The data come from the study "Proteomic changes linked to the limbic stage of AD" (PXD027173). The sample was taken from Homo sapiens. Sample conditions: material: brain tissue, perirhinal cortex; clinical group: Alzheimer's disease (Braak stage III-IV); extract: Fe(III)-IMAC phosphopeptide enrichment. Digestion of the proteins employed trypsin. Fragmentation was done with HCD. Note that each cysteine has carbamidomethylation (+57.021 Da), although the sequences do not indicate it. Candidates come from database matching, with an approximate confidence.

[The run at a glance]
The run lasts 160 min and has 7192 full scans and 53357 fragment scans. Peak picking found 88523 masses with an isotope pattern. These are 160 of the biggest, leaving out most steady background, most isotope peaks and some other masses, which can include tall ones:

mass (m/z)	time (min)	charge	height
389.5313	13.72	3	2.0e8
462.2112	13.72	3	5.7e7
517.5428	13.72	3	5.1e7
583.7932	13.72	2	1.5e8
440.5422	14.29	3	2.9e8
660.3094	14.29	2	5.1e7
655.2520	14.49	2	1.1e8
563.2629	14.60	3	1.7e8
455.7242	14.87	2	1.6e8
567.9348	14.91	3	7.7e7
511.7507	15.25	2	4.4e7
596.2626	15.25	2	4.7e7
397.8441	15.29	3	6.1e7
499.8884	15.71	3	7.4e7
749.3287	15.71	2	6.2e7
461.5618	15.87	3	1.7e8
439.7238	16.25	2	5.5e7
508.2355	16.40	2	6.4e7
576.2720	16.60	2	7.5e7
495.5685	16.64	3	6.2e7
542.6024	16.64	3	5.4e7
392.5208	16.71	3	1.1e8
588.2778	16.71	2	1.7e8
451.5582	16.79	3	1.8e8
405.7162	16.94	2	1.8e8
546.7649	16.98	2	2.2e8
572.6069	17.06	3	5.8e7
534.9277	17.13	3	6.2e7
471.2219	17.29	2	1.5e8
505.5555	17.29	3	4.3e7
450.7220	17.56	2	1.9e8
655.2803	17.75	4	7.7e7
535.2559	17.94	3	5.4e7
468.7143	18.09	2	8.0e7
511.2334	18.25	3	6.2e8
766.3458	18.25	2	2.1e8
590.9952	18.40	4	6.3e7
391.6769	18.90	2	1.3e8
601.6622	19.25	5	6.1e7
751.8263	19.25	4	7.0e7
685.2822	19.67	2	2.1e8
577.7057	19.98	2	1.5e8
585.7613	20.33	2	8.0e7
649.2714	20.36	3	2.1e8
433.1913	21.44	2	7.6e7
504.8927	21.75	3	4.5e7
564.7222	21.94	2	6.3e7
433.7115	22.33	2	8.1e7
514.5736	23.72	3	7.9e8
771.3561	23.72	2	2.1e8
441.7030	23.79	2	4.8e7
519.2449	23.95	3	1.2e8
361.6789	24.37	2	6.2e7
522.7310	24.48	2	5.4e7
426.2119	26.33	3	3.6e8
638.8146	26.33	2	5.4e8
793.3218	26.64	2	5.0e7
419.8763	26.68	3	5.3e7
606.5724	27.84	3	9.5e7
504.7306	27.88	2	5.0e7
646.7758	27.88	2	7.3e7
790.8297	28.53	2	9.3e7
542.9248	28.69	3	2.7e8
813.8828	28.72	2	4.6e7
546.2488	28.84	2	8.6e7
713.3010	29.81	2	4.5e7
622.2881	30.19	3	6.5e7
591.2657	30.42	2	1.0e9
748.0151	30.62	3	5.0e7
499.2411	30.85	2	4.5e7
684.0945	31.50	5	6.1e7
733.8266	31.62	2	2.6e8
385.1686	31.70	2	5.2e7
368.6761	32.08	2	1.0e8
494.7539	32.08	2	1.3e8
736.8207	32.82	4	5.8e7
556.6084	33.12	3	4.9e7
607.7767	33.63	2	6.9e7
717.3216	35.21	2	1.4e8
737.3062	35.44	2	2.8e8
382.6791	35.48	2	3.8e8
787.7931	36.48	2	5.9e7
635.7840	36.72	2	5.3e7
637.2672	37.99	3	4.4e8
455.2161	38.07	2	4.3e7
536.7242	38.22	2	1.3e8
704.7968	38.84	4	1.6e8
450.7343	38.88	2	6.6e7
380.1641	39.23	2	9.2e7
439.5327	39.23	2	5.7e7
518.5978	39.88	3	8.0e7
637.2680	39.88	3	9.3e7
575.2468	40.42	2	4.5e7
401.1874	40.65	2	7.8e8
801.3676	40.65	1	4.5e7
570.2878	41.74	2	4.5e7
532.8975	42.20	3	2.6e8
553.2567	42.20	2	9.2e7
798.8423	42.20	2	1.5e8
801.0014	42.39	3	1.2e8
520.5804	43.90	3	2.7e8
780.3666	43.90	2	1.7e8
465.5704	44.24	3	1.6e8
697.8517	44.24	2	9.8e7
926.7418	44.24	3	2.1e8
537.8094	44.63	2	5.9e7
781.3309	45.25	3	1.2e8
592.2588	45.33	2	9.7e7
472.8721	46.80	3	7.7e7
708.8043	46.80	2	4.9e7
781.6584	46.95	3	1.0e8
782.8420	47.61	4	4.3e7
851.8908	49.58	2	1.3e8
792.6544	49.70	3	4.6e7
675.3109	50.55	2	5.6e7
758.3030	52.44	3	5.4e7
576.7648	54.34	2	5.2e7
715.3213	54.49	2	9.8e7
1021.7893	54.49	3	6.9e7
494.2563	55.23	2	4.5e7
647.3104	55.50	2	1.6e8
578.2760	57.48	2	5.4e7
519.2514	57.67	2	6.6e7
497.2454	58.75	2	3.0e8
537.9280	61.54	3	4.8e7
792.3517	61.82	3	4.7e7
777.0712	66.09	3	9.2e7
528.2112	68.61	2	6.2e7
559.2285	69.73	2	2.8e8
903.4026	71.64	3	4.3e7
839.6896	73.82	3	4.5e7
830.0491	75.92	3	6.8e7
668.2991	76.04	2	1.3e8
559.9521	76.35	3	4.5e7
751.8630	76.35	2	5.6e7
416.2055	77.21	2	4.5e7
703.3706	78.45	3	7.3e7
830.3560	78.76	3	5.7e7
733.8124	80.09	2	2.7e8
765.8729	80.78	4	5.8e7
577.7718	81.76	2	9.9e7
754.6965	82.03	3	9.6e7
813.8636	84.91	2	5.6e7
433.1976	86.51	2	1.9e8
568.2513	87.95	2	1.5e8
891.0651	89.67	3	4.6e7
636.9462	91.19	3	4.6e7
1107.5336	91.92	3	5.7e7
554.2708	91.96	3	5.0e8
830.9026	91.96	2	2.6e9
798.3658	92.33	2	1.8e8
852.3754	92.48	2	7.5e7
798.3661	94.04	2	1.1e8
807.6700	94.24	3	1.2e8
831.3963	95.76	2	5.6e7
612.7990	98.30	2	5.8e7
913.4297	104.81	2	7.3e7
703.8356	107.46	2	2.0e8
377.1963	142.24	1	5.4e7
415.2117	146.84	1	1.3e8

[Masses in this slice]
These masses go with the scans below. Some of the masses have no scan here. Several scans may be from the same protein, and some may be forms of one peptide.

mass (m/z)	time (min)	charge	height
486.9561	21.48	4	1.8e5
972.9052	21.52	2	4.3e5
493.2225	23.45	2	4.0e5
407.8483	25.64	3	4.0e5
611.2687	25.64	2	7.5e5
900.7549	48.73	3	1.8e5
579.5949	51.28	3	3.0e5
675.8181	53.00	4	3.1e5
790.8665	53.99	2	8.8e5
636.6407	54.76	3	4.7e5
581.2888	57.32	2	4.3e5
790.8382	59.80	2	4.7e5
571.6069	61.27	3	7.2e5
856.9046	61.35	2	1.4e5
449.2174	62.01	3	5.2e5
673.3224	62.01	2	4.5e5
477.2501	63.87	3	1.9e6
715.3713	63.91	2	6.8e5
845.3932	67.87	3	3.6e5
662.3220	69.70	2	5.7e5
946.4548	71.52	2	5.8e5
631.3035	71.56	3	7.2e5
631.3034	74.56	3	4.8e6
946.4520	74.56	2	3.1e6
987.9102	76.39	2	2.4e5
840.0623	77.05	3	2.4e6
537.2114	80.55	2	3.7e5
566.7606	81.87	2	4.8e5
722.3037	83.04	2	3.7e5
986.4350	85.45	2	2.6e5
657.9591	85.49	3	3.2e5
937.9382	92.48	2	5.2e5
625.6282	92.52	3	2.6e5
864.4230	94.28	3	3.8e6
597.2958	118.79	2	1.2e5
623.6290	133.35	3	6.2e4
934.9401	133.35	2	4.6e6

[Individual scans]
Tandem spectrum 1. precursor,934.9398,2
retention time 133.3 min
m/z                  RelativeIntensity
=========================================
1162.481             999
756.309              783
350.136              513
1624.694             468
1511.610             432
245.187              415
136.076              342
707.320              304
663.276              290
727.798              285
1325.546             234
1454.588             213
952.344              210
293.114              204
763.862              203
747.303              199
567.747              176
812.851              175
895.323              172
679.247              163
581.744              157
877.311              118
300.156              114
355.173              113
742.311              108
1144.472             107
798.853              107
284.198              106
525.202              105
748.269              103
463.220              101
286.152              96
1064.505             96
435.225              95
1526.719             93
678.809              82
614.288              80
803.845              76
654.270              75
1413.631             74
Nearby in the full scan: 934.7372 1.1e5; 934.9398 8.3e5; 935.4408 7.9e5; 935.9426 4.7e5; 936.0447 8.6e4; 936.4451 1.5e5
Peptide: RES(ph)PESEGPIYEGLIL 99%
Assignments:
- 1162.481: b10
- 756.309: b13(2+)
- 350.136: internal YEG
- 1624.694: b14
- 1511.610: b13
- 245.187: y2
- 136.076: immonium Y
- 707.320: b13-H3PO4(2+)
- 663.276: b11(2+)
- 727.798: b12(2+)
- 1325.546: b11
- 1454.588: b12
- 952.344: b8
- 293.114: internal YE
- 763.862: b14-H3PO4(2+)
- 747.303: b13-H2O(2+)
- 812.851: b14(2+)
- 895.323: b7
- 679.247: b5
- 581.744: b10(2+)
- 877.311: b7-H2O
- 300.156: internal EGL
- 355.173: b3-H3PO4
- 1144.472: b10-H2O
- 284.198: internal GLI
- 525.202: b9(2+)
- 748.269: b6-H2O
- 463.220: internal IYEG
- 286.152: b2
- 1064.505: b10-H3PO4
- 1526.719: b14-H3PO4
- 678.809: b12-H3PO4(2+)
- 614.288: b11-H3PO4(2+)
- 803.845: b14-H2O(2+)
- 654.270: b11-H2O(2+)
- 1413.631: b13-H3PO4

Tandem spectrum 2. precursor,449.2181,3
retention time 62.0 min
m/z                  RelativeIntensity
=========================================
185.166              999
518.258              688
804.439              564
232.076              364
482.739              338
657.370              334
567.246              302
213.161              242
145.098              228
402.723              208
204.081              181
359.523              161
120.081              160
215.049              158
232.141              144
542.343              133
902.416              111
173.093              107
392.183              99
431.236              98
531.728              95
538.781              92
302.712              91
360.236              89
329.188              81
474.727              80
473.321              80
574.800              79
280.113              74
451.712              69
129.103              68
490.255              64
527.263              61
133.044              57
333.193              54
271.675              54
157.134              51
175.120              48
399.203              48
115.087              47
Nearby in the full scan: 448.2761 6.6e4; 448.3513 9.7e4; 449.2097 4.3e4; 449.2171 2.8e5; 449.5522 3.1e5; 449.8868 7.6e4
Peptide: VIACFDS(ph)LKGR 99%
Assignments:
- 185.166: a2
- 518.258: y9-H3PO4(2+)
- 804.439: y7-H3PO4
- 232.076: internal AC
- 482.739: y8-H3PO4(2+)
- 657.370: y6-H3PO4
- 567.246: y9(2+)
- 213.161: b2
- 402.723: y7-H3PO4(2+)
- 204.081: internal AC-CO
- 120.081: immonium F
- 232.141: y2
- 542.343: y5-H3PO4
- 902.416: y7
- 531.728: y8(2+)
- 360.236: y3
- 329.188: y6-H3PO4(2+)
- 473.321: y4
- 574.800: y10-H3PO4(2+)
- 451.712: y7(2+)
- 133.044: immonium C(cam)
- 271.675: y5-H3PO4(2+)
- 175.120: y1

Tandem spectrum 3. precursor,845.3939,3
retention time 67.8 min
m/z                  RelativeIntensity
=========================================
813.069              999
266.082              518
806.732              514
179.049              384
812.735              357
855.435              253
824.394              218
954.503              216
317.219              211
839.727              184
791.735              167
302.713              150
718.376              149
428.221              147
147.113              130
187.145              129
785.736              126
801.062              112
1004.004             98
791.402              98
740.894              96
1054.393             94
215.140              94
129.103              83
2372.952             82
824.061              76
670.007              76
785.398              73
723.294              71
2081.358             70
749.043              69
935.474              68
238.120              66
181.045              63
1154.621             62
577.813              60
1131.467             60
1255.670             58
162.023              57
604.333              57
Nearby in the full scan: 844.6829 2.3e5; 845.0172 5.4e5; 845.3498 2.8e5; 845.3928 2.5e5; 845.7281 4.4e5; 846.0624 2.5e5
Peptide: S(ph)SSSVHLM(ox)EPQTTVVHNATDGIK 35%; or SS(ph)SSVHLM(ox)EPQTTVVHNATDGIK 25%; or SSS(ph)SVHLM(ox)EPQTTVVHNATDGIK 20%; or SSSS(ph)VHLM(ox)EPQTTVVHNATDGIK 20%
The site of the modification is ambiguous.
Assignments (top candidate):
- 813.069: precursor-H3PO4(3+) isotope
- 812.735: precursor-H3PO4(3+)
- 855.435: y8
- 824.394: precursor-CH4SO(3+) isotope
- 954.503: y9
- 317.219: y3
- 839.727: precursor-NH3(3+)
- 718.376: y7
- 428.221: y8(2+)
- 147.113: y1
- 1004.004: y18(2+)
- 740.894: y14(2+)
- 1054.393: b9
- 129.103: y1-H2O
- 824.061: precursor-CH4SO(3+)
- 935.474: y17(2+)
- 1154.621: y11
- 577.813: y11(2+)
- 1255.670: y12
- 604.333: y6

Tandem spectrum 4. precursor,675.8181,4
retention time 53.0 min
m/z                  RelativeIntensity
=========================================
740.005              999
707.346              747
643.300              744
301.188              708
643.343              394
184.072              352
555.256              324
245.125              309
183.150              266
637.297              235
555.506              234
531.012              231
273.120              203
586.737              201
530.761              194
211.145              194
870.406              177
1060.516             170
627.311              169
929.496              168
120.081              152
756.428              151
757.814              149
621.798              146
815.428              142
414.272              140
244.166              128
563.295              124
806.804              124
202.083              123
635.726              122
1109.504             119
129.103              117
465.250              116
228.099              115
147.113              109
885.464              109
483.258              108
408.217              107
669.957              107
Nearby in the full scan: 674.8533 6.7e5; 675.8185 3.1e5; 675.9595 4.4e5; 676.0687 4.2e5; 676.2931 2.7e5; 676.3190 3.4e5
Peptide: GSGAPLPPS(ph)GSKDQVGGGGEFGGHDKPK 45%; or GSGAPLPPSGS(ph)KDQVGGGGEFGGHDKPK 45%
The site of the modification is ambiguous.
Assignments (top candidate):
- 740.005: y22(3+)
- 184.072: b3-H2O
- 245.125: a4
- 273.120: b4
- 1060.516: y22-H3PO4(2+)
- 120.081: immonium F
- 621.798: y13(2+)
- 244.166: y2
- 202.083: b3
- 1109.504: y22(2+)
- 129.103: y1-H2O
- 465.250: b6-H2O
- 147.113: y1
- 885.464: y8
- 483.258: b6

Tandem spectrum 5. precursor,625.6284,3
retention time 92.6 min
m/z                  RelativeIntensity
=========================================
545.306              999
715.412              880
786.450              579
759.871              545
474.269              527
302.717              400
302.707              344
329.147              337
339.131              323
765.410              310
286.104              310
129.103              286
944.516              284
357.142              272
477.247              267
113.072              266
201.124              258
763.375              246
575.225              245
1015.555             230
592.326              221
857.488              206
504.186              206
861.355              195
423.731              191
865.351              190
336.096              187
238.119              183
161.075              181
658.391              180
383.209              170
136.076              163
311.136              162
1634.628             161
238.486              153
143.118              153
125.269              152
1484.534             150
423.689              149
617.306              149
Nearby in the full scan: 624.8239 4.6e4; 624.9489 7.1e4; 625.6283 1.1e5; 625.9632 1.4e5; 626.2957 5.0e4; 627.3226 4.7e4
Peptide: (pyro)-QSSAPAS(ph)PAASAAGLAGQAAK 99%
Assignments:
- 545.306: y6
- 715.412: y8
- 786.450: y9
- 759.871: y17(2+)
- 474.269: y5
- 329.147: a4
- 339.131: b4-H2O
- 286.104: b3
- 129.103: y1-H2O
- 944.516: y11
- 357.142: b4
- 201.124: y2-NH3
- 575.225: internal PAS(ph)PAA
- 1015.555: y12
- 592.326: y14(2+)
- 857.488: y10
- 504.186: internal PAS(ph)PA
- 336.096: internal PAS(ph)
- 658.391: y7

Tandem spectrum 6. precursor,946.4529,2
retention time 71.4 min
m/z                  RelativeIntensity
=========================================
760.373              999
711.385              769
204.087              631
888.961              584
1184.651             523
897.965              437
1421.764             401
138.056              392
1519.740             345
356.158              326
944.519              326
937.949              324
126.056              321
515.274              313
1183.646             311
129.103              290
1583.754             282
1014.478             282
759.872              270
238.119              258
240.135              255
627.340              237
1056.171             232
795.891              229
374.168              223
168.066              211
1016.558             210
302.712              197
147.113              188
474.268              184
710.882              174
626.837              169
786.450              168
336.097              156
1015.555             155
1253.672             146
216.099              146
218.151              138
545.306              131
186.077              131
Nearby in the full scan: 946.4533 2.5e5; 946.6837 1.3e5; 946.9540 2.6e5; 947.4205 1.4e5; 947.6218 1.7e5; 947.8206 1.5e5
Against scan 5, the neutral mass is about 17.03 Da heavier. Shared peaks include that scan's y5, y6, y9, y11, y12 and y17(2+). Shifted by that mass: that scan's b4 to 374.168.
Peptide: QSSAPAS(ph)PAASAAGLAGQAAK 99%
Assignments:
- 356.158: b4-H2O
- 944.519: y11
- 1183.646: y14
- 129.103: y1-H2O
- 759.872: y17(2+)
- 240.135: internal APA
- 627.340: y15-H3PO4(2+) isotope
- 374.168: b4
- 147.113: y1
- 474.268: y5
- 710.882: y17-H3PO4(2+)
- 626.837: y15-H3PO4(2+)
- 786.450: y9
- 336.097: internal PAS(ph)
- 1015.555: y12
- 216.099: b2
- 218.151: y2
- 545.306: y6

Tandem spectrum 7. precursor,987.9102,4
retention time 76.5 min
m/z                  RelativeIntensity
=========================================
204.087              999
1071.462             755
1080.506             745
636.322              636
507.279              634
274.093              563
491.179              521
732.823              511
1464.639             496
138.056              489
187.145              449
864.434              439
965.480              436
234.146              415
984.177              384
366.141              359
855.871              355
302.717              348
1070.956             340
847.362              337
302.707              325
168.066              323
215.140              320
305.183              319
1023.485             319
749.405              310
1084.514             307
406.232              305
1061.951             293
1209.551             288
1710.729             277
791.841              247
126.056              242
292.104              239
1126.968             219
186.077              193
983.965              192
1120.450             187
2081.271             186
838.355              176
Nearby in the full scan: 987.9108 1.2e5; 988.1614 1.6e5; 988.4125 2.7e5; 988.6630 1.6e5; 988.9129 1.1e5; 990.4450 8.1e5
Peptide: TINNQHSVESQDNDQPDYDSVAS(ph)DEDTDLETTASK 90%
Assignments:
- 1071.462: y20-H3PO4(2+) isotope
- 1080.506: y10
- 636.322: y6
- 507.279: y5
- 491.179: internal PDYD
- 732.823: y14-H3PO4(2+)
- 1464.639: y14-H3PO4
- 187.145: a2
- 864.434: y8
- 965.480: y9
- 234.146: y2
- 855.871: b15(2+)
- 1070.956: y20-H3PO4(2+)
- 847.362: b15-NH3(2+)
- 215.140: b2
- 305.183: y3
- 1023.485: b9
- 749.405: y7
- 406.232: y4
- 1209.551: y11
- 1710.729: b15
- 791.841: b14(2+)

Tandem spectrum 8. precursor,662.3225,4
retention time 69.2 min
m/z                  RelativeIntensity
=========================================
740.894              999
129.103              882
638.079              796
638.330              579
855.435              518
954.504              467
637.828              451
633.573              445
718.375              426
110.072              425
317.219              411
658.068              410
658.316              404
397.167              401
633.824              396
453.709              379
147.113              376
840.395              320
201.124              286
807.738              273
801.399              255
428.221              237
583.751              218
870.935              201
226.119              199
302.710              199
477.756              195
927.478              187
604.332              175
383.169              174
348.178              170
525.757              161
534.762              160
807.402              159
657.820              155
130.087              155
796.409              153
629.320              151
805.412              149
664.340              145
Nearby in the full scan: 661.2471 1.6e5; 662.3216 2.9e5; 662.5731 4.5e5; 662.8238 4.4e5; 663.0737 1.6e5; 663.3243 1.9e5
Peptide: KSSSS(ph)VHLMEPQTTVVHNATDGIK 25%; or KSSS(ph)SVHLMEPQTTVVHNATDGIK 20%; or KS(ph)SSSVHLMEPQTTVVHNATDGIK 20%; or KSS(ph)SSVHLMEPQTTVVHNATDGIK 20%
The site of the modification is ambiguous.
Assignments (top candidate):
- 740.894: y14(2+)
- 129.103: y1-H2O
- 638.079: precursor-H3PO4(4+) isotope
- 638.330: precursor-H3PO4(4+) 2nd isotope
- 855.435: y8
- 954.504: y9
- 637.828: precursor-H3PO4(4+)
- 718.375: y7
- 110.072: immonium H
- 317.219: y3
- 658.068: precursor-NH3(4+)
- 658.316: precursor-NH3(4+) isotope
- 397.167: b7(2+)
- 453.709: b8(2+)
- 147.113: y1
- 201.124: internal TV
- 428.221: y8(2+)
- 583.751: b10(2+)
- 870.935: y16(2+)
- 226.119: internal PQ
- 477.756: y9(2+)
- 927.478: y17(2+)
- 604.332: y6
- 348.178: b7-H3PO4(2+)
- 534.762: b10-H3PO4(2+)
- 657.820: precursor-H2O(4+)
- 130.087: y1-NH3
- 796.409: y15-H2O(2+)
- 805.412: y15(2+)
- 664.340: y18(3+)

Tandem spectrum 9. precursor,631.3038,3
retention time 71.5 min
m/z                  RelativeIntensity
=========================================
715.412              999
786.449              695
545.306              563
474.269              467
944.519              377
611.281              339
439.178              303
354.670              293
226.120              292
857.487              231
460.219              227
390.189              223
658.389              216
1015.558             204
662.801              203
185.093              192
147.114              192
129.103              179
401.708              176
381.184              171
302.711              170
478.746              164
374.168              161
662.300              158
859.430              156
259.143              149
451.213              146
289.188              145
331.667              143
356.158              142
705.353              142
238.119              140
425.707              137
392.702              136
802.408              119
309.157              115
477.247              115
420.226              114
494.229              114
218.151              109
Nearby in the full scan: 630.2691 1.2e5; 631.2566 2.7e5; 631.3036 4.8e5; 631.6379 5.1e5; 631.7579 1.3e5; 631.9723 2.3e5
Same neutral mass as scan 6, at another charge and at about the same time. The peaks in common include that scan's b4, y1, y2, y5, y6, y9, y11 and y12.
Peptide: QSSAPAS(ph)PAASAAGLAGQAAK 95%
Assignments:
- 715.412: y8
- 786.449: y9
- 545.306: y6
- 474.269: y5
- 944.519: y11
- 611.281: b7-H3PO4
- 857.487: y10
- 658.389: y7
- 1015.558: y12
- 147.114: y1
- 129.103: y1-H2O
- 374.168: b4
- 289.188: y3
- 356.158: b4-H2O
- 218.151: y2

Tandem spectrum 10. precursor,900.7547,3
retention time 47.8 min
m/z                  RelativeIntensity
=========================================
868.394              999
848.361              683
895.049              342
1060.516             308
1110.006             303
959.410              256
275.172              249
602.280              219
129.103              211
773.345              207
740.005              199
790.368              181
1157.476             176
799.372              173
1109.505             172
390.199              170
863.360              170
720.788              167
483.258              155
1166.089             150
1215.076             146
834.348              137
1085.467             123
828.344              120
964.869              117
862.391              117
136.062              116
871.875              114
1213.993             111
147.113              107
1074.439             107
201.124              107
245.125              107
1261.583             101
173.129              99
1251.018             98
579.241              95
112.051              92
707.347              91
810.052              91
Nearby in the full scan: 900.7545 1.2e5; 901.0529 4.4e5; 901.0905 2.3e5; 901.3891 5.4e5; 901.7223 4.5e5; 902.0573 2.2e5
Peptide: GSGAPLPPSGS(ph)KDQVGGGGEFGGHDKPK 30%; or GSGAPLPPS(ph)GSKDQVGGGGEFGGHDKPK 30%; or something unlisted 40%
The site of the modification is ambiguous.
Assignments (top candidate):
- 1060.516: y22-H3PO4(2+)
- 1110.006: y22(2+) isotope
- 129.103: y1-H2O
- 1109.505: y22(2+)
- 483.258: b6
- 147.113: y1

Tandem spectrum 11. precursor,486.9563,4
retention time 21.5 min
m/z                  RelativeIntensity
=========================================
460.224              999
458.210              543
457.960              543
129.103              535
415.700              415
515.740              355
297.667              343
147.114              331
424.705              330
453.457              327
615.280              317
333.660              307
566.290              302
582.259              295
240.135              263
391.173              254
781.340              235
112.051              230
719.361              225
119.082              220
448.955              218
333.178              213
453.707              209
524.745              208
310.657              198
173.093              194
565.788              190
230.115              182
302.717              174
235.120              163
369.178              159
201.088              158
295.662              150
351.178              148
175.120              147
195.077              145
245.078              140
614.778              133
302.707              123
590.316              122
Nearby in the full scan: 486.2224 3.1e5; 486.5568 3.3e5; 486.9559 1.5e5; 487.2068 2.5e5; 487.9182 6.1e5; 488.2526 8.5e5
Peptide: EKEIS(ph)DDEAEEEKGEK 99%
Assignments:
- 460.224: y8(2+)
- 129.103: y1-H2O
- 415.700: y7-H2O(2+)
- 515.740: y9-H2O(2+)
- 147.114: y1
- 424.705: y7(2+)
- 582.259: y10(2+)
- 240.135: b2-H2O
- 719.361: y6
- 333.178: y3
- 524.745: y9(2+)
- 369.178: b3-H2O
- 295.662: y5(2+)
- 351.178: y6-H2O(2+)
- 590.316: y5

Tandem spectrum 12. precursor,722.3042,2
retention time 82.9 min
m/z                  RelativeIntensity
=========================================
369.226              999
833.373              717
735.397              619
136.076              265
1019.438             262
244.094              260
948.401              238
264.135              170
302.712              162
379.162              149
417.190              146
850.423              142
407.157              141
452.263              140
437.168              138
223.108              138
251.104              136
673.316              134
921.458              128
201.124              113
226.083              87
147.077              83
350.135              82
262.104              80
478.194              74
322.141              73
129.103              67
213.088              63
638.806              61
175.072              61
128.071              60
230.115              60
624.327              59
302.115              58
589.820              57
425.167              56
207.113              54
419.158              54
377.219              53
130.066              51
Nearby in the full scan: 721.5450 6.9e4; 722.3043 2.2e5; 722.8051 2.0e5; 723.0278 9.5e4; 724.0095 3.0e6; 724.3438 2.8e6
Peptide: SSSYADPWT(ph)PPR 99%
Assignments:
- 369.226: y3
- 833.373: y6
- 735.397: y6-H3PO4
- 136.076: immonium Y
- 1019.438: y8
- 244.094: b3-H2O
- 948.401: y7
- 417.190: y6(2+)
- 850.423: y7-H3PO4
- 407.157: b4-H2O
- 452.263: y4-H3PO4
- 437.168: internal SYAD
- 223.108: internal SY-CO
- 251.104: internal SY
- 673.316: precursor-H3PO4(2+)
- 921.458: y8-H3PO4
- 147.077: a2
- 350.135: internal YAD
- 262.104: b3
- 478.194: b5-H2O
- 322.141: internal SYA
- 213.088: internal DP
- 175.072: b2
- 425.167: b4

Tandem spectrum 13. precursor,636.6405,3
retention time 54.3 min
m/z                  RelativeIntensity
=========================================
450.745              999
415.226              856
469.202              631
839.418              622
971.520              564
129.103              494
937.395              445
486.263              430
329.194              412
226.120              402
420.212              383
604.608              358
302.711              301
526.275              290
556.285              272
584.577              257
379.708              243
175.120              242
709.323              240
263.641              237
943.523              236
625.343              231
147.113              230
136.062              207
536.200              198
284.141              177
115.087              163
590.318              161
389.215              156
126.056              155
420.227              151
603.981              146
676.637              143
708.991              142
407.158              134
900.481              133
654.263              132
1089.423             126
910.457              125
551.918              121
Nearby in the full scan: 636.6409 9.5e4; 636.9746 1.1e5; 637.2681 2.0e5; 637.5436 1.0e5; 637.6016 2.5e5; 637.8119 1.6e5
Peptide: HRPQAPAAAAPWSAS(ph)PGR 80%; or HRPQAPAAAAPWS(ph)ASPGR 10%
The site of the modification is ambiguous.
Assignments (top candidate):
- 450.745: b9(2+)
- 415.226: b8(2+)
- 469.202: y8(2+)
- 839.418: y8-H3PO4
- 971.520: b10
- 937.395: y8
- 486.263: b10(2+)
- 329.194: y3
- 226.120: internal PQ
- 420.212: y8-H3PO4(2+)
- 526.275: b11-NH3(2+)
- 556.285: y6-H3PO4
- 379.708: b7(2+)
- 175.120: y1
- 943.523: a10
- 284.141: internal PW
- 590.318: b5
- 603.981: precursor-H3PO4(3+)
- 900.481: b9
- 654.263: y6
- 910.457: y9-H3PO4

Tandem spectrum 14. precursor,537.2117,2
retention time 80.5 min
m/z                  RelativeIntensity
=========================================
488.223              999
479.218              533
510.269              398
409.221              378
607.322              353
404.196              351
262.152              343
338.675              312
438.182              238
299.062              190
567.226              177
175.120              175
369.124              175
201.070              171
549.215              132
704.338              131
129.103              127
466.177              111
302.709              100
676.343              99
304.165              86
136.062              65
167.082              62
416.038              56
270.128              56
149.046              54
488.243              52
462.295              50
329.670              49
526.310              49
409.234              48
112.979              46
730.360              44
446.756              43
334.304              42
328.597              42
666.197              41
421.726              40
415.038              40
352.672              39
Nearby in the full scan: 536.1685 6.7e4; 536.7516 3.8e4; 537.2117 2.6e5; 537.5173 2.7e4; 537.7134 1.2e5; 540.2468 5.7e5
Peptide: (pyro)-QGMS(ph)PTFSR 99%
Assignments:
- 488.223: precursor-H3PO4(2+)
- 510.269: y4
- 409.221: y3
- 607.322: y5
- 404.196: y7-H3PO4(2+)
- 262.152: y2
- 338.675: y6-H3PO4(2+)
- 567.226: b6-H3PO4
- 175.120: y1
- 369.124: b4-H3PO4
- 466.177: b5-H3PO4
- 676.343: y6-H3PO4
- 304.165: y5(2+)

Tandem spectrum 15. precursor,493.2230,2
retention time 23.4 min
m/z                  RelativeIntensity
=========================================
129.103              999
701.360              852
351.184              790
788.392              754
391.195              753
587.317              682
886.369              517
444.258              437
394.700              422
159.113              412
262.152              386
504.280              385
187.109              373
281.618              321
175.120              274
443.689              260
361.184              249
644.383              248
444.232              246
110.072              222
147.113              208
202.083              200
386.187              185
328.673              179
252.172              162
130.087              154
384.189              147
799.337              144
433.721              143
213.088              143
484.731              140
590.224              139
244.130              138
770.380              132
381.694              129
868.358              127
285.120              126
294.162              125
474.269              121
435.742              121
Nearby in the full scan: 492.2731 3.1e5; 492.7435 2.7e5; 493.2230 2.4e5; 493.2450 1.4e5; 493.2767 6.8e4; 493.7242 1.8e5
Peptide: VSNT(ph)LESR 99%
Assignments:
- 701.360: y6-H3PO4
- 351.184: y6-H3PO4(2+)
- 788.392: y7-H3PO4
- 391.195: y3
- 587.317: y5-H3PO4
- 886.369: y7
- 394.700: y7-H3PO4(2+)
- 159.113: a2
- 262.152: y2
- 504.280: y4
- 187.109: b2
- 175.120: y1
- 443.689: y7(2+)
- 444.232: precursor-H3PO4(2+)
- 202.083: internal SN
- 384.189: b4-H3PO4
- 799.337: y6
- 244.130: y4-NH3(2+)
- 868.358: y7-H2O
- 294.162: y5-H3PO4(2+)

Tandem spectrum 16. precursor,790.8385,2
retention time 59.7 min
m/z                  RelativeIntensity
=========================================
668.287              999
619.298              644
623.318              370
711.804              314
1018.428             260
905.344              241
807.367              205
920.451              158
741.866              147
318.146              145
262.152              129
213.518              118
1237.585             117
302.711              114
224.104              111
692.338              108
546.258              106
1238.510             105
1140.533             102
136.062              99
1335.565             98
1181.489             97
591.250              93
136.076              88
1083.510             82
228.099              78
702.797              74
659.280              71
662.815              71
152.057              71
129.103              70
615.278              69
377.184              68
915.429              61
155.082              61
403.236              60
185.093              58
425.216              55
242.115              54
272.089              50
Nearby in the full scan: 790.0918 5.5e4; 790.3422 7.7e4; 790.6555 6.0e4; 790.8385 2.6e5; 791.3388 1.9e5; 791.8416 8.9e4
Peptide: ASSPGYIDS(ph)PTYSR 99%
Assignments:
- 668.287: y11(2+)
- 619.298: y11-H3PO4(2+)
- 623.318: y5
- 711.804: y12(2+)
- 1018.428: y8
- 905.344: y7
- 807.367: y7-H3PO4
- 920.451: y8-H3PO4
- 318.146: internal PGY
- 262.152: y2
- 1237.585: y11-H3PO4
- 224.104: internal SPG-H2O
- 692.338: y6-H3PO4
- 546.258: internal PGYID
- 1238.510: y10
- 1140.533: y10-H3PO4
- 1335.565: y11
- 1181.489: y9
- 591.250: y9(2+)
- 136.076: immonium Y
- 1083.510: y9-H3PO4
- 228.099: b3-H2O
- 702.797: y12-H2O(2+)
- 659.280: y11-H2O(2+)
- 662.815: y12-H3PO4(2+)
- 155.082: internal PG
- 185.093: internal SP
- 425.216: y3
- 242.115: internal SPG

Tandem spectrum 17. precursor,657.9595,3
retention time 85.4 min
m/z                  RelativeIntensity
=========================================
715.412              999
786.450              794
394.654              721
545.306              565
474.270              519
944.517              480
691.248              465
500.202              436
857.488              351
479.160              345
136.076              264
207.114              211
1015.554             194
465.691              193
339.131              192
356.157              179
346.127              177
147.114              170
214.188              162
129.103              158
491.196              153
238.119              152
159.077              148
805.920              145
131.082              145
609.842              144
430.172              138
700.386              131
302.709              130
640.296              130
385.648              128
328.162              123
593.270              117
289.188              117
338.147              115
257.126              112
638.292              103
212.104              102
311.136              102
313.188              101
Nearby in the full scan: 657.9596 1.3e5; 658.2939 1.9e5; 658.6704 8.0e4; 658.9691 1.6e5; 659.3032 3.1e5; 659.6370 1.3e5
Relative to scan 6, this peptide measures about 79.97 Da heavier. Shared peaks include scan 6's y1, y5, y6, y9, y11 and y12.
Peptide: QSS(ph)APAS(ph)PAASAAGLAGQAAK 55%; or QS(ph)SAPAS(ph)PAASAAGLAGQAAK 45%
The site of the modification is ambiguous.
Assignments (top candidate):
- 715.412: y8
- 786.450: y9
- 545.306: y6
- 474.270: y5
- 944.517: y11
- 691.248: b7-H3PO4
- 857.488: y10
- 1015.554: y12
- 356.157: b4-H3PO4
- 147.114: y1
- 129.103: y1-H2O
- 159.077: internal AS
- 131.082: internal AS-CO
- 328.162: internal AGQA
- 289.188: y3
- 257.126: internal AGQ
- 313.188: internal AAGL

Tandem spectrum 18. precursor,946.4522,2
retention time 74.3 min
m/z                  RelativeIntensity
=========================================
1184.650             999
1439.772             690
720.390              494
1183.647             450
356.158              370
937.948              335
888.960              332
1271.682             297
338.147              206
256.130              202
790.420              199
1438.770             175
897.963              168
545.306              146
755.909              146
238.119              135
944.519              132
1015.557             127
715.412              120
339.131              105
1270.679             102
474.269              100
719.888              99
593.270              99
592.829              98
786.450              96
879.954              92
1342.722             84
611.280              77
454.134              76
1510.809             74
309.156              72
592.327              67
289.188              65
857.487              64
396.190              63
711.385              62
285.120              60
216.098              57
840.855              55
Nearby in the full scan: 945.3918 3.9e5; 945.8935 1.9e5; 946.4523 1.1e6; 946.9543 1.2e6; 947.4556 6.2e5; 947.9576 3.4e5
Same neutral mass as scan 9, at another charge, but 3 min later. A modification may sit on another residue here, which would move the fragments between the two sites. Shared peaks include that scan's y3, y5, y6, y8, y9, y10, y11 and y12.
Peptide: QSS(ph)APASPAASAAGLAGQAAK 85%; or QS(ph)SAPASPAASAAGLAGQAAK 10%
The site of the modification is ambiguous.
Assignments (top candidate):
- 1183.647: y14
- 356.158: b4-H3PO4
- 937.948: precursor-NH3(2+)
- 256.130: internal PAS
- 1438.770: y17
- 545.306: y6
- 238.119: internal PAS-H2O
- 944.519: y11
- 1015.557: y12
- 715.412: y8
- 1270.679: y15
- 474.269: y5
- 719.888: y17(2+)
- 786.450: y9
- 611.280: b7-H3PO4
- 454.134: b4
- 592.327: y14(2+)
- 289.188: y3
- 857.487: y10
- 285.120: b3-H3PO4
- 216.098: b2

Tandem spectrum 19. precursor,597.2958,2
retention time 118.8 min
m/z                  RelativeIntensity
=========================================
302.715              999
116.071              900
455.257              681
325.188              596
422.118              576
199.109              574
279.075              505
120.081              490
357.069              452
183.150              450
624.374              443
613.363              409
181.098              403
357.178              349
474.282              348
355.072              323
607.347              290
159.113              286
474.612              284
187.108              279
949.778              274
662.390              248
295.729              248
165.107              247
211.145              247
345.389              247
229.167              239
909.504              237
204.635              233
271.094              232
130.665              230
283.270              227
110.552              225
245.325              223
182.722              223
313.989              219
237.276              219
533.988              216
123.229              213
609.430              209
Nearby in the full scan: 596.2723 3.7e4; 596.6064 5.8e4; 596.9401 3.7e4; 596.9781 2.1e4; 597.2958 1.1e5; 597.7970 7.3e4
Peptide: VSPLNLSSVT(ph)P 85%; or something unlisted 15%
Assignments:
- 116.071: y1
- 325.188: internal PLN
- 199.109: y2-H3PO4
- 279.075: y2-H2O
- 624.374: b6
- 607.347: b6-NH3
- 159.113: a2
- 187.108: b2
- 909.504: y9-H3PO4

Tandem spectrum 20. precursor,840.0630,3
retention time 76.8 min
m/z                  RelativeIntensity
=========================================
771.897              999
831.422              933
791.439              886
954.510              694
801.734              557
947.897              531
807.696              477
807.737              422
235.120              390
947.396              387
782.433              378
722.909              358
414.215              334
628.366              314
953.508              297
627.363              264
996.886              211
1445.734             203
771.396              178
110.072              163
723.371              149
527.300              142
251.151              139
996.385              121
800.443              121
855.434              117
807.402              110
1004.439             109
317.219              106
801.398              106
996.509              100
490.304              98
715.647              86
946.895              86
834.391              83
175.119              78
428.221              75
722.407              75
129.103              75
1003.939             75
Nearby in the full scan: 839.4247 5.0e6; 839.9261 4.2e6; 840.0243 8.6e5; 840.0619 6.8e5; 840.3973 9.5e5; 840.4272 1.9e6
Peptide: S(ph)SSSVHLMEPQTTVVHNATDGIK 30%; or SS(ph)SSVHLMEPQTTVVHNATDGIK 5%; or SSSS(ph)VHLMEPQTTVVHNATDGIK 5%; or SSS(ph)SVHLMEPQTTVVHNATDGIK 5%; or something unlisted 55%
The site of the modification is ambiguous.
Assignments (top candidate):
- 954.510: y9
- 110.072: immonium H
- 855.434: y8
- 807.402: precursor-H3PO4(3+)
- 317.219: y3
- 834.391: precursor-NH3(3+)
- 428.221: y8(2+)
- 129.103: y1-H2O

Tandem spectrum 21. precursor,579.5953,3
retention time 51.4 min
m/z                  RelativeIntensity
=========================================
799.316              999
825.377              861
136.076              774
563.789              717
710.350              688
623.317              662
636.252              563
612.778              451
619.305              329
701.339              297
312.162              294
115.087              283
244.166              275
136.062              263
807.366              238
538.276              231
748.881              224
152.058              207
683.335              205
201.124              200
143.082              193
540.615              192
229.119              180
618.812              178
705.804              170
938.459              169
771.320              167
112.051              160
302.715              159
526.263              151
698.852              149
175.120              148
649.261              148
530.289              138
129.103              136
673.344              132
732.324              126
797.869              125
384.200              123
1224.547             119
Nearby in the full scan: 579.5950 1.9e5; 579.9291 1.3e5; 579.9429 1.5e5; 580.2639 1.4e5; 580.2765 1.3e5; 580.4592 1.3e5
Peptide: RASS(ph)PGYIDSPTYSR 75%; or RAS(ph)SPGYIDSPTYSR 20%
The site of the modification is ambiguous.
Assignments (top candidate):
- 799.316: b7
- 825.377: y7
- 136.076: immonium Y
- 710.350: y6
- 623.317: y5
- 636.252: b6
- 701.339: b7-H3PO4
- 312.162: y5(2+)
- 807.366: y7-H2O
- 538.276: b6-H3PO4
- 201.124: internal ID-CO
- 229.119: internal ID
- 938.459: y8
- 771.320: a7
- 526.263: y4
- 175.120: y1
- 384.200: b4-H3PO4

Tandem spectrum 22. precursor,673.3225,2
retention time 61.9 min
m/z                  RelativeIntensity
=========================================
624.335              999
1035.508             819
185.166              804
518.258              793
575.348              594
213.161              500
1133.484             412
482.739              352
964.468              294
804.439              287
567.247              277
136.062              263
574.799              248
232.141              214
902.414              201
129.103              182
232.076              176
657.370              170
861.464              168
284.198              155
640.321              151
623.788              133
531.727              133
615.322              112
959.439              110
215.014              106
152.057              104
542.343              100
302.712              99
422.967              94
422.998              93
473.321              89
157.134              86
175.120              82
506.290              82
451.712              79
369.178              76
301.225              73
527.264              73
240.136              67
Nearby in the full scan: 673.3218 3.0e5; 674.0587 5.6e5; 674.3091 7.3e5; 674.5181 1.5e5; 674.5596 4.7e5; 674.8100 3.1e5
The same neutral mass as scan 2, at another charge and at about the same time. The peaks in common include scan 2's b2, y1, y2, y4, y7, y7(2+), y8(2+) and y9(2+).
Peptide: VIACFDS(ph)LKGR 99%
Assignments:
- 624.335: precursor-H3PO4(2+)
- 1035.508: y9-H3PO4
- 185.166: a2
- 518.258: y9-H3PO4(2+)
- 213.161: b2
- 1133.484: y9
- 482.739: y8-H3PO4(2+)
- 964.468: y8-H3PO4
- 804.439: y7-H3PO4
- 567.247: y9(2+)
- 574.799: y10-H3PO4(2+)
- 232.141: y2
- 902.414: y7
- 232.076: internal AC
- 657.370: y6-H3PO4
- 284.198: b3
- 640.321: y5
- 623.788: y10(2+)
- 531.727: y8(2+)
- 542.343: y5-H3PO4
- 473.321: y4
- 175.120: y1
- 451.712: y7(2+)

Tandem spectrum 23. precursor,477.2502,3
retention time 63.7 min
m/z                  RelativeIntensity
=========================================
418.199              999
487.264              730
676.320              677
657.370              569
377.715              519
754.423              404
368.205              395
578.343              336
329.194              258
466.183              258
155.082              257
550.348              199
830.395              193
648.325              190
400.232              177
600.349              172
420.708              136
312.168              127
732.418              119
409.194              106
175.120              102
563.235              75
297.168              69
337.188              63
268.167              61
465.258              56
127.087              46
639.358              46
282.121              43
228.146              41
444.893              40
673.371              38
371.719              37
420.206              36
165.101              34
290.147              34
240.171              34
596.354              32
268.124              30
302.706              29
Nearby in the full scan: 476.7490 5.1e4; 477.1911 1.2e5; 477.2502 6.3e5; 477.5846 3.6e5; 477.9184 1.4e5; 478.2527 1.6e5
Peptide: RAS(ph)APLPGLSAPGR 99%
Assignments:
- 487.264: y5
- 676.320: b6
- 657.370: y7
- 377.715: y8(2+)
- 754.423: y8
- 368.205: b4-H3PO4
- 578.343: b6-H3PO4
- 329.194: y3
- 466.183: b4
- 155.082: internal PG
- 830.395: b8
- 648.325: a6
- 400.232: y4
- 600.349: y6
- 312.168: y3-NH3
- 732.418: b8-H3PO4
- 175.120: y1
- 563.235: b5
- 297.168: b3-H3PO4
- 268.167: internal LPG
- 465.258: b5-H3PO4
- 127.087: internal PG-CO
- 639.358: y7-H2O
- 282.121: b5(2+)
- 228.146: b2
- 165.101: y3(2+)

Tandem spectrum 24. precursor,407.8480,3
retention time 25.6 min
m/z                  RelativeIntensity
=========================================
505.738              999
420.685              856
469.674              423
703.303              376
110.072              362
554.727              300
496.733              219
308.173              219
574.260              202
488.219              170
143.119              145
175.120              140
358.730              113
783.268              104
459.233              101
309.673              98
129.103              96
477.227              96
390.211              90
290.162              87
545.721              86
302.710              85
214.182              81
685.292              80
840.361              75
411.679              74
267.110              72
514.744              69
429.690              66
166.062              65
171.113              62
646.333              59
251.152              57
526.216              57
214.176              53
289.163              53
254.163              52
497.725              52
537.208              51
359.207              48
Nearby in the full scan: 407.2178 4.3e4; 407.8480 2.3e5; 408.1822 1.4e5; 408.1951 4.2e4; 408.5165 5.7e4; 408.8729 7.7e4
Peptide: LGIHEDS(ph)TNR 98%
Assignments:
- 505.738: y9-H3PO4(2+)
- 420.685: y7-H3PO4(2+)
- 469.674: y7(2+)
- 703.303: y6-H3PO4
- 110.072: immonium H
- 554.727: y9(2+)
- 308.173: internal GIH
- 574.260: y5-H3PO4
- 143.119: a2
- 175.120: y1
- 783.268: y6-H2O
- 459.233: y4-H3PO4
- 477.227: y8-H3PO4(2+)
- 390.211: y3
- 545.721: y9-H2O(2+)
- 840.361: y7-H3PO4
- 267.110: internal HE
- 171.113: b2
- 251.152: internal IH
- 526.216: y8(2+)
- 289.163: y2

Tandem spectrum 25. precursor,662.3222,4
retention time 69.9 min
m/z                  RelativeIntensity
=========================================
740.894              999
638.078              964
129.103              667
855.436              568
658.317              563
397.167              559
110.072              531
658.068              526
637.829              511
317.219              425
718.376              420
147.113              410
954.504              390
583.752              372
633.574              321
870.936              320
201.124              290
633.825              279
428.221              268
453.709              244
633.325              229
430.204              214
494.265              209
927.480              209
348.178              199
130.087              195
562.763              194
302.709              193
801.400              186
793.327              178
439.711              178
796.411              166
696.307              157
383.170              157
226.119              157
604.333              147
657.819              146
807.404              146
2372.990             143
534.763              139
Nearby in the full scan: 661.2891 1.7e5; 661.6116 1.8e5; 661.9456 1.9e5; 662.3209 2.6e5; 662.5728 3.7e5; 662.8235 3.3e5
Peptide: KSSSS(ph)VHLMEPQTTVVHNATDGIK 25%; or KSSS(ph)SVHLMEPQTTVVHNATDGIK 20%; or KSS(ph)SSVHLMEPQTTVVHNATDGIK 20%; or KS(ph)SSSVHLMEPQTTVVHNATDGIK 20%
The site of the modification is ambiguous.
Assignments (top candidate):
- 740.894: y14(2+)
- 638.078: precursor-H3PO4(4+) isotope
- 129.103: y1-H2O
- 855.436: y8
- 658.317: precursor-NH3(4+) isotope
- 397.167: b7(2+)
- 110.072: immonium H
- 658.068: precursor-NH3(4+)
- 637.829: precursor-H3PO4(4+)
- 317.219: y3
- 718.376: y7
- 147.113: y1
- 954.504: y9
- 583.752: b10(2+)
- 870.936: y16(2+)
- 201.124: internal TV
- 428.221: y8(2+)
- 453.709: b8(2+)
- 494.265: y14(3+)
- 927.480: y17(2+)
- 348.178: b7-H3PO4(2+)
- 130.087: y1-NH3
- 793.327: b7
- 796.411: y15-H2O(2+)
- 696.307: b12(2+)
- 226.119: internal PQ
- 604.333: y6
- 657.819: precursor-H2O(4+)
- 534.763: b10-H3PO4(2+)

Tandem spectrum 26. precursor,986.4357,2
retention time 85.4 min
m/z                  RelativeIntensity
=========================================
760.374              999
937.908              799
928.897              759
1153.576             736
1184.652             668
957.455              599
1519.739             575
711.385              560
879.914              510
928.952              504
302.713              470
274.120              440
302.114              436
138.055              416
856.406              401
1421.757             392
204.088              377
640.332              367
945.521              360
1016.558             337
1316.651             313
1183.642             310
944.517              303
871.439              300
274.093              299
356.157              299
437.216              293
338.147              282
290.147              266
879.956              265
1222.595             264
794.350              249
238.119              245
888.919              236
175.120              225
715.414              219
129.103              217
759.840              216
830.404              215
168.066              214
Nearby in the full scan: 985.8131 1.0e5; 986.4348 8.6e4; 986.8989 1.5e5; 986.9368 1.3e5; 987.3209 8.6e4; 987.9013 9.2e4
Peptide: QSS(ph)APAS(ph)PAASAAGLAGQAAK 45%; or QS(ph)SAPAS(ph)PAASAAGLAGQAAK 15%; or something unlisted 40%
The site of the modification is ambiguous.
Assignments (top candidate):
- 945.521: y11 isotope
- 1183.642: y14
- 944.517: y11
- 356.157: b4-H3PO4
- 715.414: y8
- 129.103: y1-H2O

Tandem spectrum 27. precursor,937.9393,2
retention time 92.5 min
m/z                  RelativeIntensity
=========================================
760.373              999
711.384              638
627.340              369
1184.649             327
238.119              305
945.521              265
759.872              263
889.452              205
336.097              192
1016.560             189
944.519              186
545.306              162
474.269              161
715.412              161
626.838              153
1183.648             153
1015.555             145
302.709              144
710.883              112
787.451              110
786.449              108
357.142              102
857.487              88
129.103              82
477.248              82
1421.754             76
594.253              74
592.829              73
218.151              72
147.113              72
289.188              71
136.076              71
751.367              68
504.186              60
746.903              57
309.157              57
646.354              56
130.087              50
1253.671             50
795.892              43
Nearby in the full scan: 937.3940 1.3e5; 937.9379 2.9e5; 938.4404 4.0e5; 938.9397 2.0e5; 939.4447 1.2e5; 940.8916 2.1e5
The same neutral mass as scan 5, in a different charge state and at about the same time. Shared peaks include that scan's y5, y6, y8, y9, y10, y11, y12 and y17(2+).
Peptide: (pyro)-QSSAPAS(ph)PAASAAGLAGQAAK 99%
Assignments:
- 759.872: y17(2+)
- 336.097: internal PAS(ph)
- 944.519: y11
- 545.306: y6
- 474.269: y5
- 715.412: y8
- 626.838: y15-H3PO4(2+)
- 1183.648: y14
- 1015.555: y12
- 710.883: y17-H3PO4(2+)
- 787.451: y9 isotope
- 786.449: y9
- 357.142: b4
- 857.487: y10
- 129.103: y1-H2O
- 594.253: b7-H3PO4
- 218.151: y2
- 147.113: y1
- 289.188: y3
- 504.186: internal PAS(ph)PA
- 130.087: y1-NH3

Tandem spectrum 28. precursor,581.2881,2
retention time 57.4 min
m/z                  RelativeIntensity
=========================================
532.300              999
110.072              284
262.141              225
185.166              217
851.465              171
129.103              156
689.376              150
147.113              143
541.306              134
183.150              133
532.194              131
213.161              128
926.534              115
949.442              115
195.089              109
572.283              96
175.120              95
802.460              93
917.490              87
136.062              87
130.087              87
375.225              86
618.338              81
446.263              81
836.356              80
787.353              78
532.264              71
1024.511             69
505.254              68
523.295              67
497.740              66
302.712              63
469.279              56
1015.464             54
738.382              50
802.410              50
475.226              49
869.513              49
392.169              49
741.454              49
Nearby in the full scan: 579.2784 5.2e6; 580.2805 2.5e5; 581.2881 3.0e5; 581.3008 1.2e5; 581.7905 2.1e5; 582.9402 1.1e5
Peptide: HGQS(ph)LLALDK 99%
Assignments:
- 532.300: precursor-H3PO4(2+)
- 110.072: immonium H
- 262.141: y2
- 129.103: y1-H2O
- 689.376: b7-H3PO4
- 147.113: y1
- 926.534: y9-H3PO4
- 195.089: b2
- 572.283: precursor-H2O(2+)
- 802.460: b8-H3PO4
- 917.490: b9-H3PO4
- 130.087: y1-NH3
- 375.225: y3
- 618.338: b6-H3PO4
- 446.263: y4
- 787.353: b7
- 1024.511: y9
- 505.254: b5-H3PO4
- 1015.464: b9
- 869.513: y8-H3PO4
- 392.169: b4-H3PO4
- 741.454: y7-H3PO4

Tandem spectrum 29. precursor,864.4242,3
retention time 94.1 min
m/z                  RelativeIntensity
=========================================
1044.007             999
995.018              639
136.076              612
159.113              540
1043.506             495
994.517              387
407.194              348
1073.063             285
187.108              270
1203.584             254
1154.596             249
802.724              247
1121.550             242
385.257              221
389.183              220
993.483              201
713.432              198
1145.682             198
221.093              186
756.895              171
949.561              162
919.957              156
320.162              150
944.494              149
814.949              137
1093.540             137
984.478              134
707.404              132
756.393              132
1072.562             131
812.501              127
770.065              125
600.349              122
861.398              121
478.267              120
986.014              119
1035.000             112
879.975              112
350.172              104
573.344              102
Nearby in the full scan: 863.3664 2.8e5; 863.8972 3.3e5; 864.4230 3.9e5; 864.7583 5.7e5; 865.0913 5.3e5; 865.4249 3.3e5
Peptide: SVYGVTEESQAQS(ph)PVHVLSQPIR 99%
Assignments:
- 1044.007: y18(2+) isotope
- 995.018: y18-H3PO4(2+) isotope
- 136.076: immonium Y
- 159.113: a2
- 1043.506: y18(2+)
- 994.517: y18-H3PO4(2+)
- 407.194: b4
- 1073.063: y20-H3PO4(2+) isotope
- 187.108: b2
- 1121.550: y20(2+)
- 385.257: y3
- 389.183: b4-H2O
- 713.432: y6
- 1145.682: y10
- 221.093: internal YG
- 756.895: y13(2+) isotope
- 949.561: y8
- 320.162: internal VYG
- 814.949: y15-H3PO4(2+)
- 707.404: y13-H3PO4(2+)
- 756.393: y13(2+)
- 1072.562: y20-H3PO4(2+)
- 812.501: y7
- 600.349: y5
- 1035.000: y18-NH3(2+)
- 350.172: b3
- 573.344: y10(2+)

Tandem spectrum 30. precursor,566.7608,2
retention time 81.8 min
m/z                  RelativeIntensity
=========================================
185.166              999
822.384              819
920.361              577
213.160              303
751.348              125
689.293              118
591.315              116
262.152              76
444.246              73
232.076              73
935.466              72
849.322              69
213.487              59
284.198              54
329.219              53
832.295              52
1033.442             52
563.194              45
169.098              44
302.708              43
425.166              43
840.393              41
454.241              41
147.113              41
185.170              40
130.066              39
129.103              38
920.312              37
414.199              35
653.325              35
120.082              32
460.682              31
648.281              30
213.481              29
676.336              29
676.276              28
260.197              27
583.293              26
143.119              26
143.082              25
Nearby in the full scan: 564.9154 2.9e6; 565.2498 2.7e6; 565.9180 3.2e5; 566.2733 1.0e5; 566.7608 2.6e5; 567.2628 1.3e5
Relative to scan 22, this peptide measures about 213.12 Da lighter. The peaks in common include scan 22's b2 and b3. Moved by the same mass, divided by the ion's charge: that scan's y4 to 260.197 (y2 here), y7 to 689.293 (y5 here), y8(2+) to 425.166 (y6(2+) here), y9 to 920.361 (y7 here), y9(2+) to 460.682 (y7(2+) here).
Peptide: VIACFDS(ph)LK 99%
Assignments:
- 185.166: a2
- 822.384: y7-H3PO4
- 920.361: y7
- 213.160: b2
- 751.348: y6-H3PO4
- 689.293: y5
- 591.315: y5-H3PO4
- 444.246: y4-H3PO4
- 232.076: internal AC
- 935.466: y8-H3PO4
- 849.322: y6
- 284.198: b3
- 329.219: y3-H3PO4
- 832.295: y6-NH3
- 1033.442: y8
- 425.166: y6(2+)
- 147.113: y1
- 129.103: y1-H2O
- 120.082: immonium F
- 460.682: y7(2+)
- 260.197: y2

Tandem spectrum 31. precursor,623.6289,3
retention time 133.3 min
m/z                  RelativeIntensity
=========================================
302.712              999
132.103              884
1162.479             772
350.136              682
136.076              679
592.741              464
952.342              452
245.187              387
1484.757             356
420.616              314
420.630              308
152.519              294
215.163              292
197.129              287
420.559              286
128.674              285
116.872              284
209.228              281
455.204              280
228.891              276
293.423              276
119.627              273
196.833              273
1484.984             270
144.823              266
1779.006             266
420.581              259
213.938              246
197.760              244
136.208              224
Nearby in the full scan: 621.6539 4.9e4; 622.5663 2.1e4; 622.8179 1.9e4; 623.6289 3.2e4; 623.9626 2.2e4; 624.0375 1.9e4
Same neutral mass as scan 1, at another charge and at about the same time. A modification may sit on another residue here, which would move the fragments between the two sites. Shared peaks include that scan's b8, b10 and y2.
Peptide: RESPES(ph)EGPIYEGLIL 60%; or RES(ph)PESEGPIYEGLIL 30%
The site of the modification is ambiguous.
Assignments (top candidate):
- 132.103: y1
- 1162.479: b10
- 350.136: internal YEG
- 136.076: immonium Y
- 952.342: b8
- 245.187: y2

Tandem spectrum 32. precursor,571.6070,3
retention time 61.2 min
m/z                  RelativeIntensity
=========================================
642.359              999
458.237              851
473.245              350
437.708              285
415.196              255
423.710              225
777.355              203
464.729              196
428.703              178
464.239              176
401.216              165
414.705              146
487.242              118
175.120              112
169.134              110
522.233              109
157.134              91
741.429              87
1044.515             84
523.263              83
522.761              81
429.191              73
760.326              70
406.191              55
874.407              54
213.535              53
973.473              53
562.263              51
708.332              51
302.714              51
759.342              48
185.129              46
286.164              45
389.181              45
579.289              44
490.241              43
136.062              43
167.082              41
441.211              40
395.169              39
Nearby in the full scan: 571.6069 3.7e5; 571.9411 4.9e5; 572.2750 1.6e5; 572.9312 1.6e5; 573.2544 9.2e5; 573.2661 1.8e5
Peptide: QEHLAES(ph)PVALGPER 99%
Assignments:
- 642.359: y6
- 458.237: y4
- 437.708: b8-H3PO4(2+)
- 777.355: b7-H3PO4
- 401.216: y3
- 487.242: b9-H3PO4(2+)
- 175.120: y1
- 157.134: internal LA-CO
- 741.429: y7
- 1044.515: b10-H3PO4
- 523.263: b10-H3PO4(2+) isotope
- 522.761: b10-H3PO4(2+)
- 874.407: b8-H3PO4
- 973.473: b9-H3PO4
- 562.263: b5-NH3
- 708.332: b6
- 185.129: internal LA
- 286.164: y5(2+)
- 389.181: b7-H3PO4(2+)
- 579.289: b5
- 490.241: b4-H2O
- 441.211: y4-NH3
- 395.169: b3

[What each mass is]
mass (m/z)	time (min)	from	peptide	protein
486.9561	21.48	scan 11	EKEIS(ph)DDEAEEEKGEK	HSP90AB1
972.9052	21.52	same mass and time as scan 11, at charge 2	EKEIS(ph)DDEAEEEKGEK	HSP90AB1
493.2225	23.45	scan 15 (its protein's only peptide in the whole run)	VSNT(ph)LESR	ATP6V1E1 (or a close relative) (rests on one peptide)
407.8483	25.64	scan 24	LGIHEDS(ph)TNR	HSP90AB1
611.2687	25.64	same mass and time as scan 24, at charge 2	LGIHEDS(ph)TNR	HSP90AB1
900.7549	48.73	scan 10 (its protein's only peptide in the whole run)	GSGAPLPPSGS(ph)KDQVGGGGEFGGHDKPK (only a guess)	SLC32A1, if the peptide is right (rests on one peptide)
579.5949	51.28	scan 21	RASS(ph)PGYIDSPTYSR (site uncertain)	ABLIM3
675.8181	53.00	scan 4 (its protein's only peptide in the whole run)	GSGAPLPPS(ph)GSKDQVGGGGEFGGHDKPK (site uncertain)	SLC32A1 (rests on one peptide)
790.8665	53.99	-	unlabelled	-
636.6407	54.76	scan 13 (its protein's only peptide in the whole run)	HRPQAPAAAAPWSAS(ph)PGR (site uncertain)	GPR150 (rests on one peptide)
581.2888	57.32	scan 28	HGQS(ph)LLALDK	ABLIM3
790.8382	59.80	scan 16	ASSPGYIDS(ph)PTYSR	ABLIM3
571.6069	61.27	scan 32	QEHLAES(ph)PVALGPER	DENND5B
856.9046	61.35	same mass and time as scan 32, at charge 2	QEHLAES(ph)PVALGPER	DENND5B
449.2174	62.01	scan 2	VIACFDS(ph)LKGR	MBNL1 (or a close relative)
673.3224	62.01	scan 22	VIACFDS(ph)LKGR	MBNL1 (or a close relative)
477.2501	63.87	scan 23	RAS(ph)APLPGLSAPGR	HSPB6
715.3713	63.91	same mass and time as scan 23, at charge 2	RAS(ph)APLPGLSAPGR	HSPB6
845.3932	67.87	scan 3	S(ph)SSSVHLM(ox)EPQTTVVHNATDGIK (site uncertain)	CAMK2G
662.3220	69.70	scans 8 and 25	KSSSS(ph)VHLMEPQTTVVHNATDGIK (site uncertain)	CAMK2G
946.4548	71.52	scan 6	QSSAPAS(ph)PAASAAGLAGQAAK	CAMK2G (or a close relative)
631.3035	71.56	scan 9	QSSAPAS(ph)PAASAAGLAGQAAK	CAMK2G (or a close relative)
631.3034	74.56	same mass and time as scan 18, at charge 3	QSS(ph)APASPAASAAGLAGQAAK (site uncertain)	CAMK2G (or a close relative)
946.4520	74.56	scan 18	QSS(ph)APASPAASAAGLAGQAAK (site uncertain)	CAMK2G (or a close relative)
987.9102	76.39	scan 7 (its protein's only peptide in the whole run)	TINNQHSVESQDNDQPDYDSVAS(ph)DEDTDLETTASK	GIT2 (rests on one peptide)
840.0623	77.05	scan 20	S(ph)SSSVHLMEPQTTVVHNATDGIK (only a guess)	CAMK2G, if the peptide is right
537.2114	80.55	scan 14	(pyro)-QGMS(ph)PTFSR	ABLIM3
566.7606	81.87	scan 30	VIACFDS(ph)LK	MBNL1 (or a close relative)
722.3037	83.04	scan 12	SSSYADPWT(ph)PPR	ABLIM3
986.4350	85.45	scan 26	QSS(ph)APAS(ph)PAASAAGLAGQAAK (only a guess)	CAMK2G (or a close relative), if the peptide is right
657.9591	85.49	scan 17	QSS(ph)APAS(ph)PAASAAGLAGQAAK (site uncertain)	CAMK2G (or a close relative)
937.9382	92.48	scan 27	(pyro)-QSSAPAS(ph)PAASAAGLAGQAAK	CAMK2G (or a close relative)
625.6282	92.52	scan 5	(pyro)-QSSAPAS(ph)PAASAAGLAGQAAK	CAMK2G (or a close relative)
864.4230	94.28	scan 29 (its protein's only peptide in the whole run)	SVYGVTEESQAQS(ph)PVHVLSQPIR	RGS6 (rests on one peptide)
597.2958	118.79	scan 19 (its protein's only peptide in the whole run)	VSPLNLSSVT(ph)P	CDC23 (rests on one peptide)
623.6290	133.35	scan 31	RESPES(ph)EGPIYEGLIL (site uncertain)	VPS35
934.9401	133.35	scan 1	RES(ph)PESEGPIYEGLIL	VPS35

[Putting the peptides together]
- Scans 2, 22 and 30: 2 peptides of Muscleblind-like protein 1 (MBNL1, Q9NR56). These scans cover residues 50-60 of its 388 residues. Each could also come from a close relative.
- Scans 3, 5, 6, 8, 9, 17, 18, 25 and 27: 3 peptides of Isoform 5 of Calcium/calmodulin-dependent protein kinase type II subunit gamma (CAMK2G, Q13555-5). These scans cover residues 319-339 and 354-377 of its 527 residues. 1 of the peptides could also come from a close relative. Scans 20 and 26 may belong here too.
- Scans 11 and 24: 2 peptides of Heat shock protein HSP 90-beta (HSP90AB1, P08238). These scans cover residues 222-237 and 439-448 of its 724 residues.
- Scans 12, 14, 16, 21 and 28: 5 peptides of Actin-binding LIM protein 3 (ABLIM3, O94929). These scans cover residues 160-169, 370-393 and 535-546 of its 683 residues.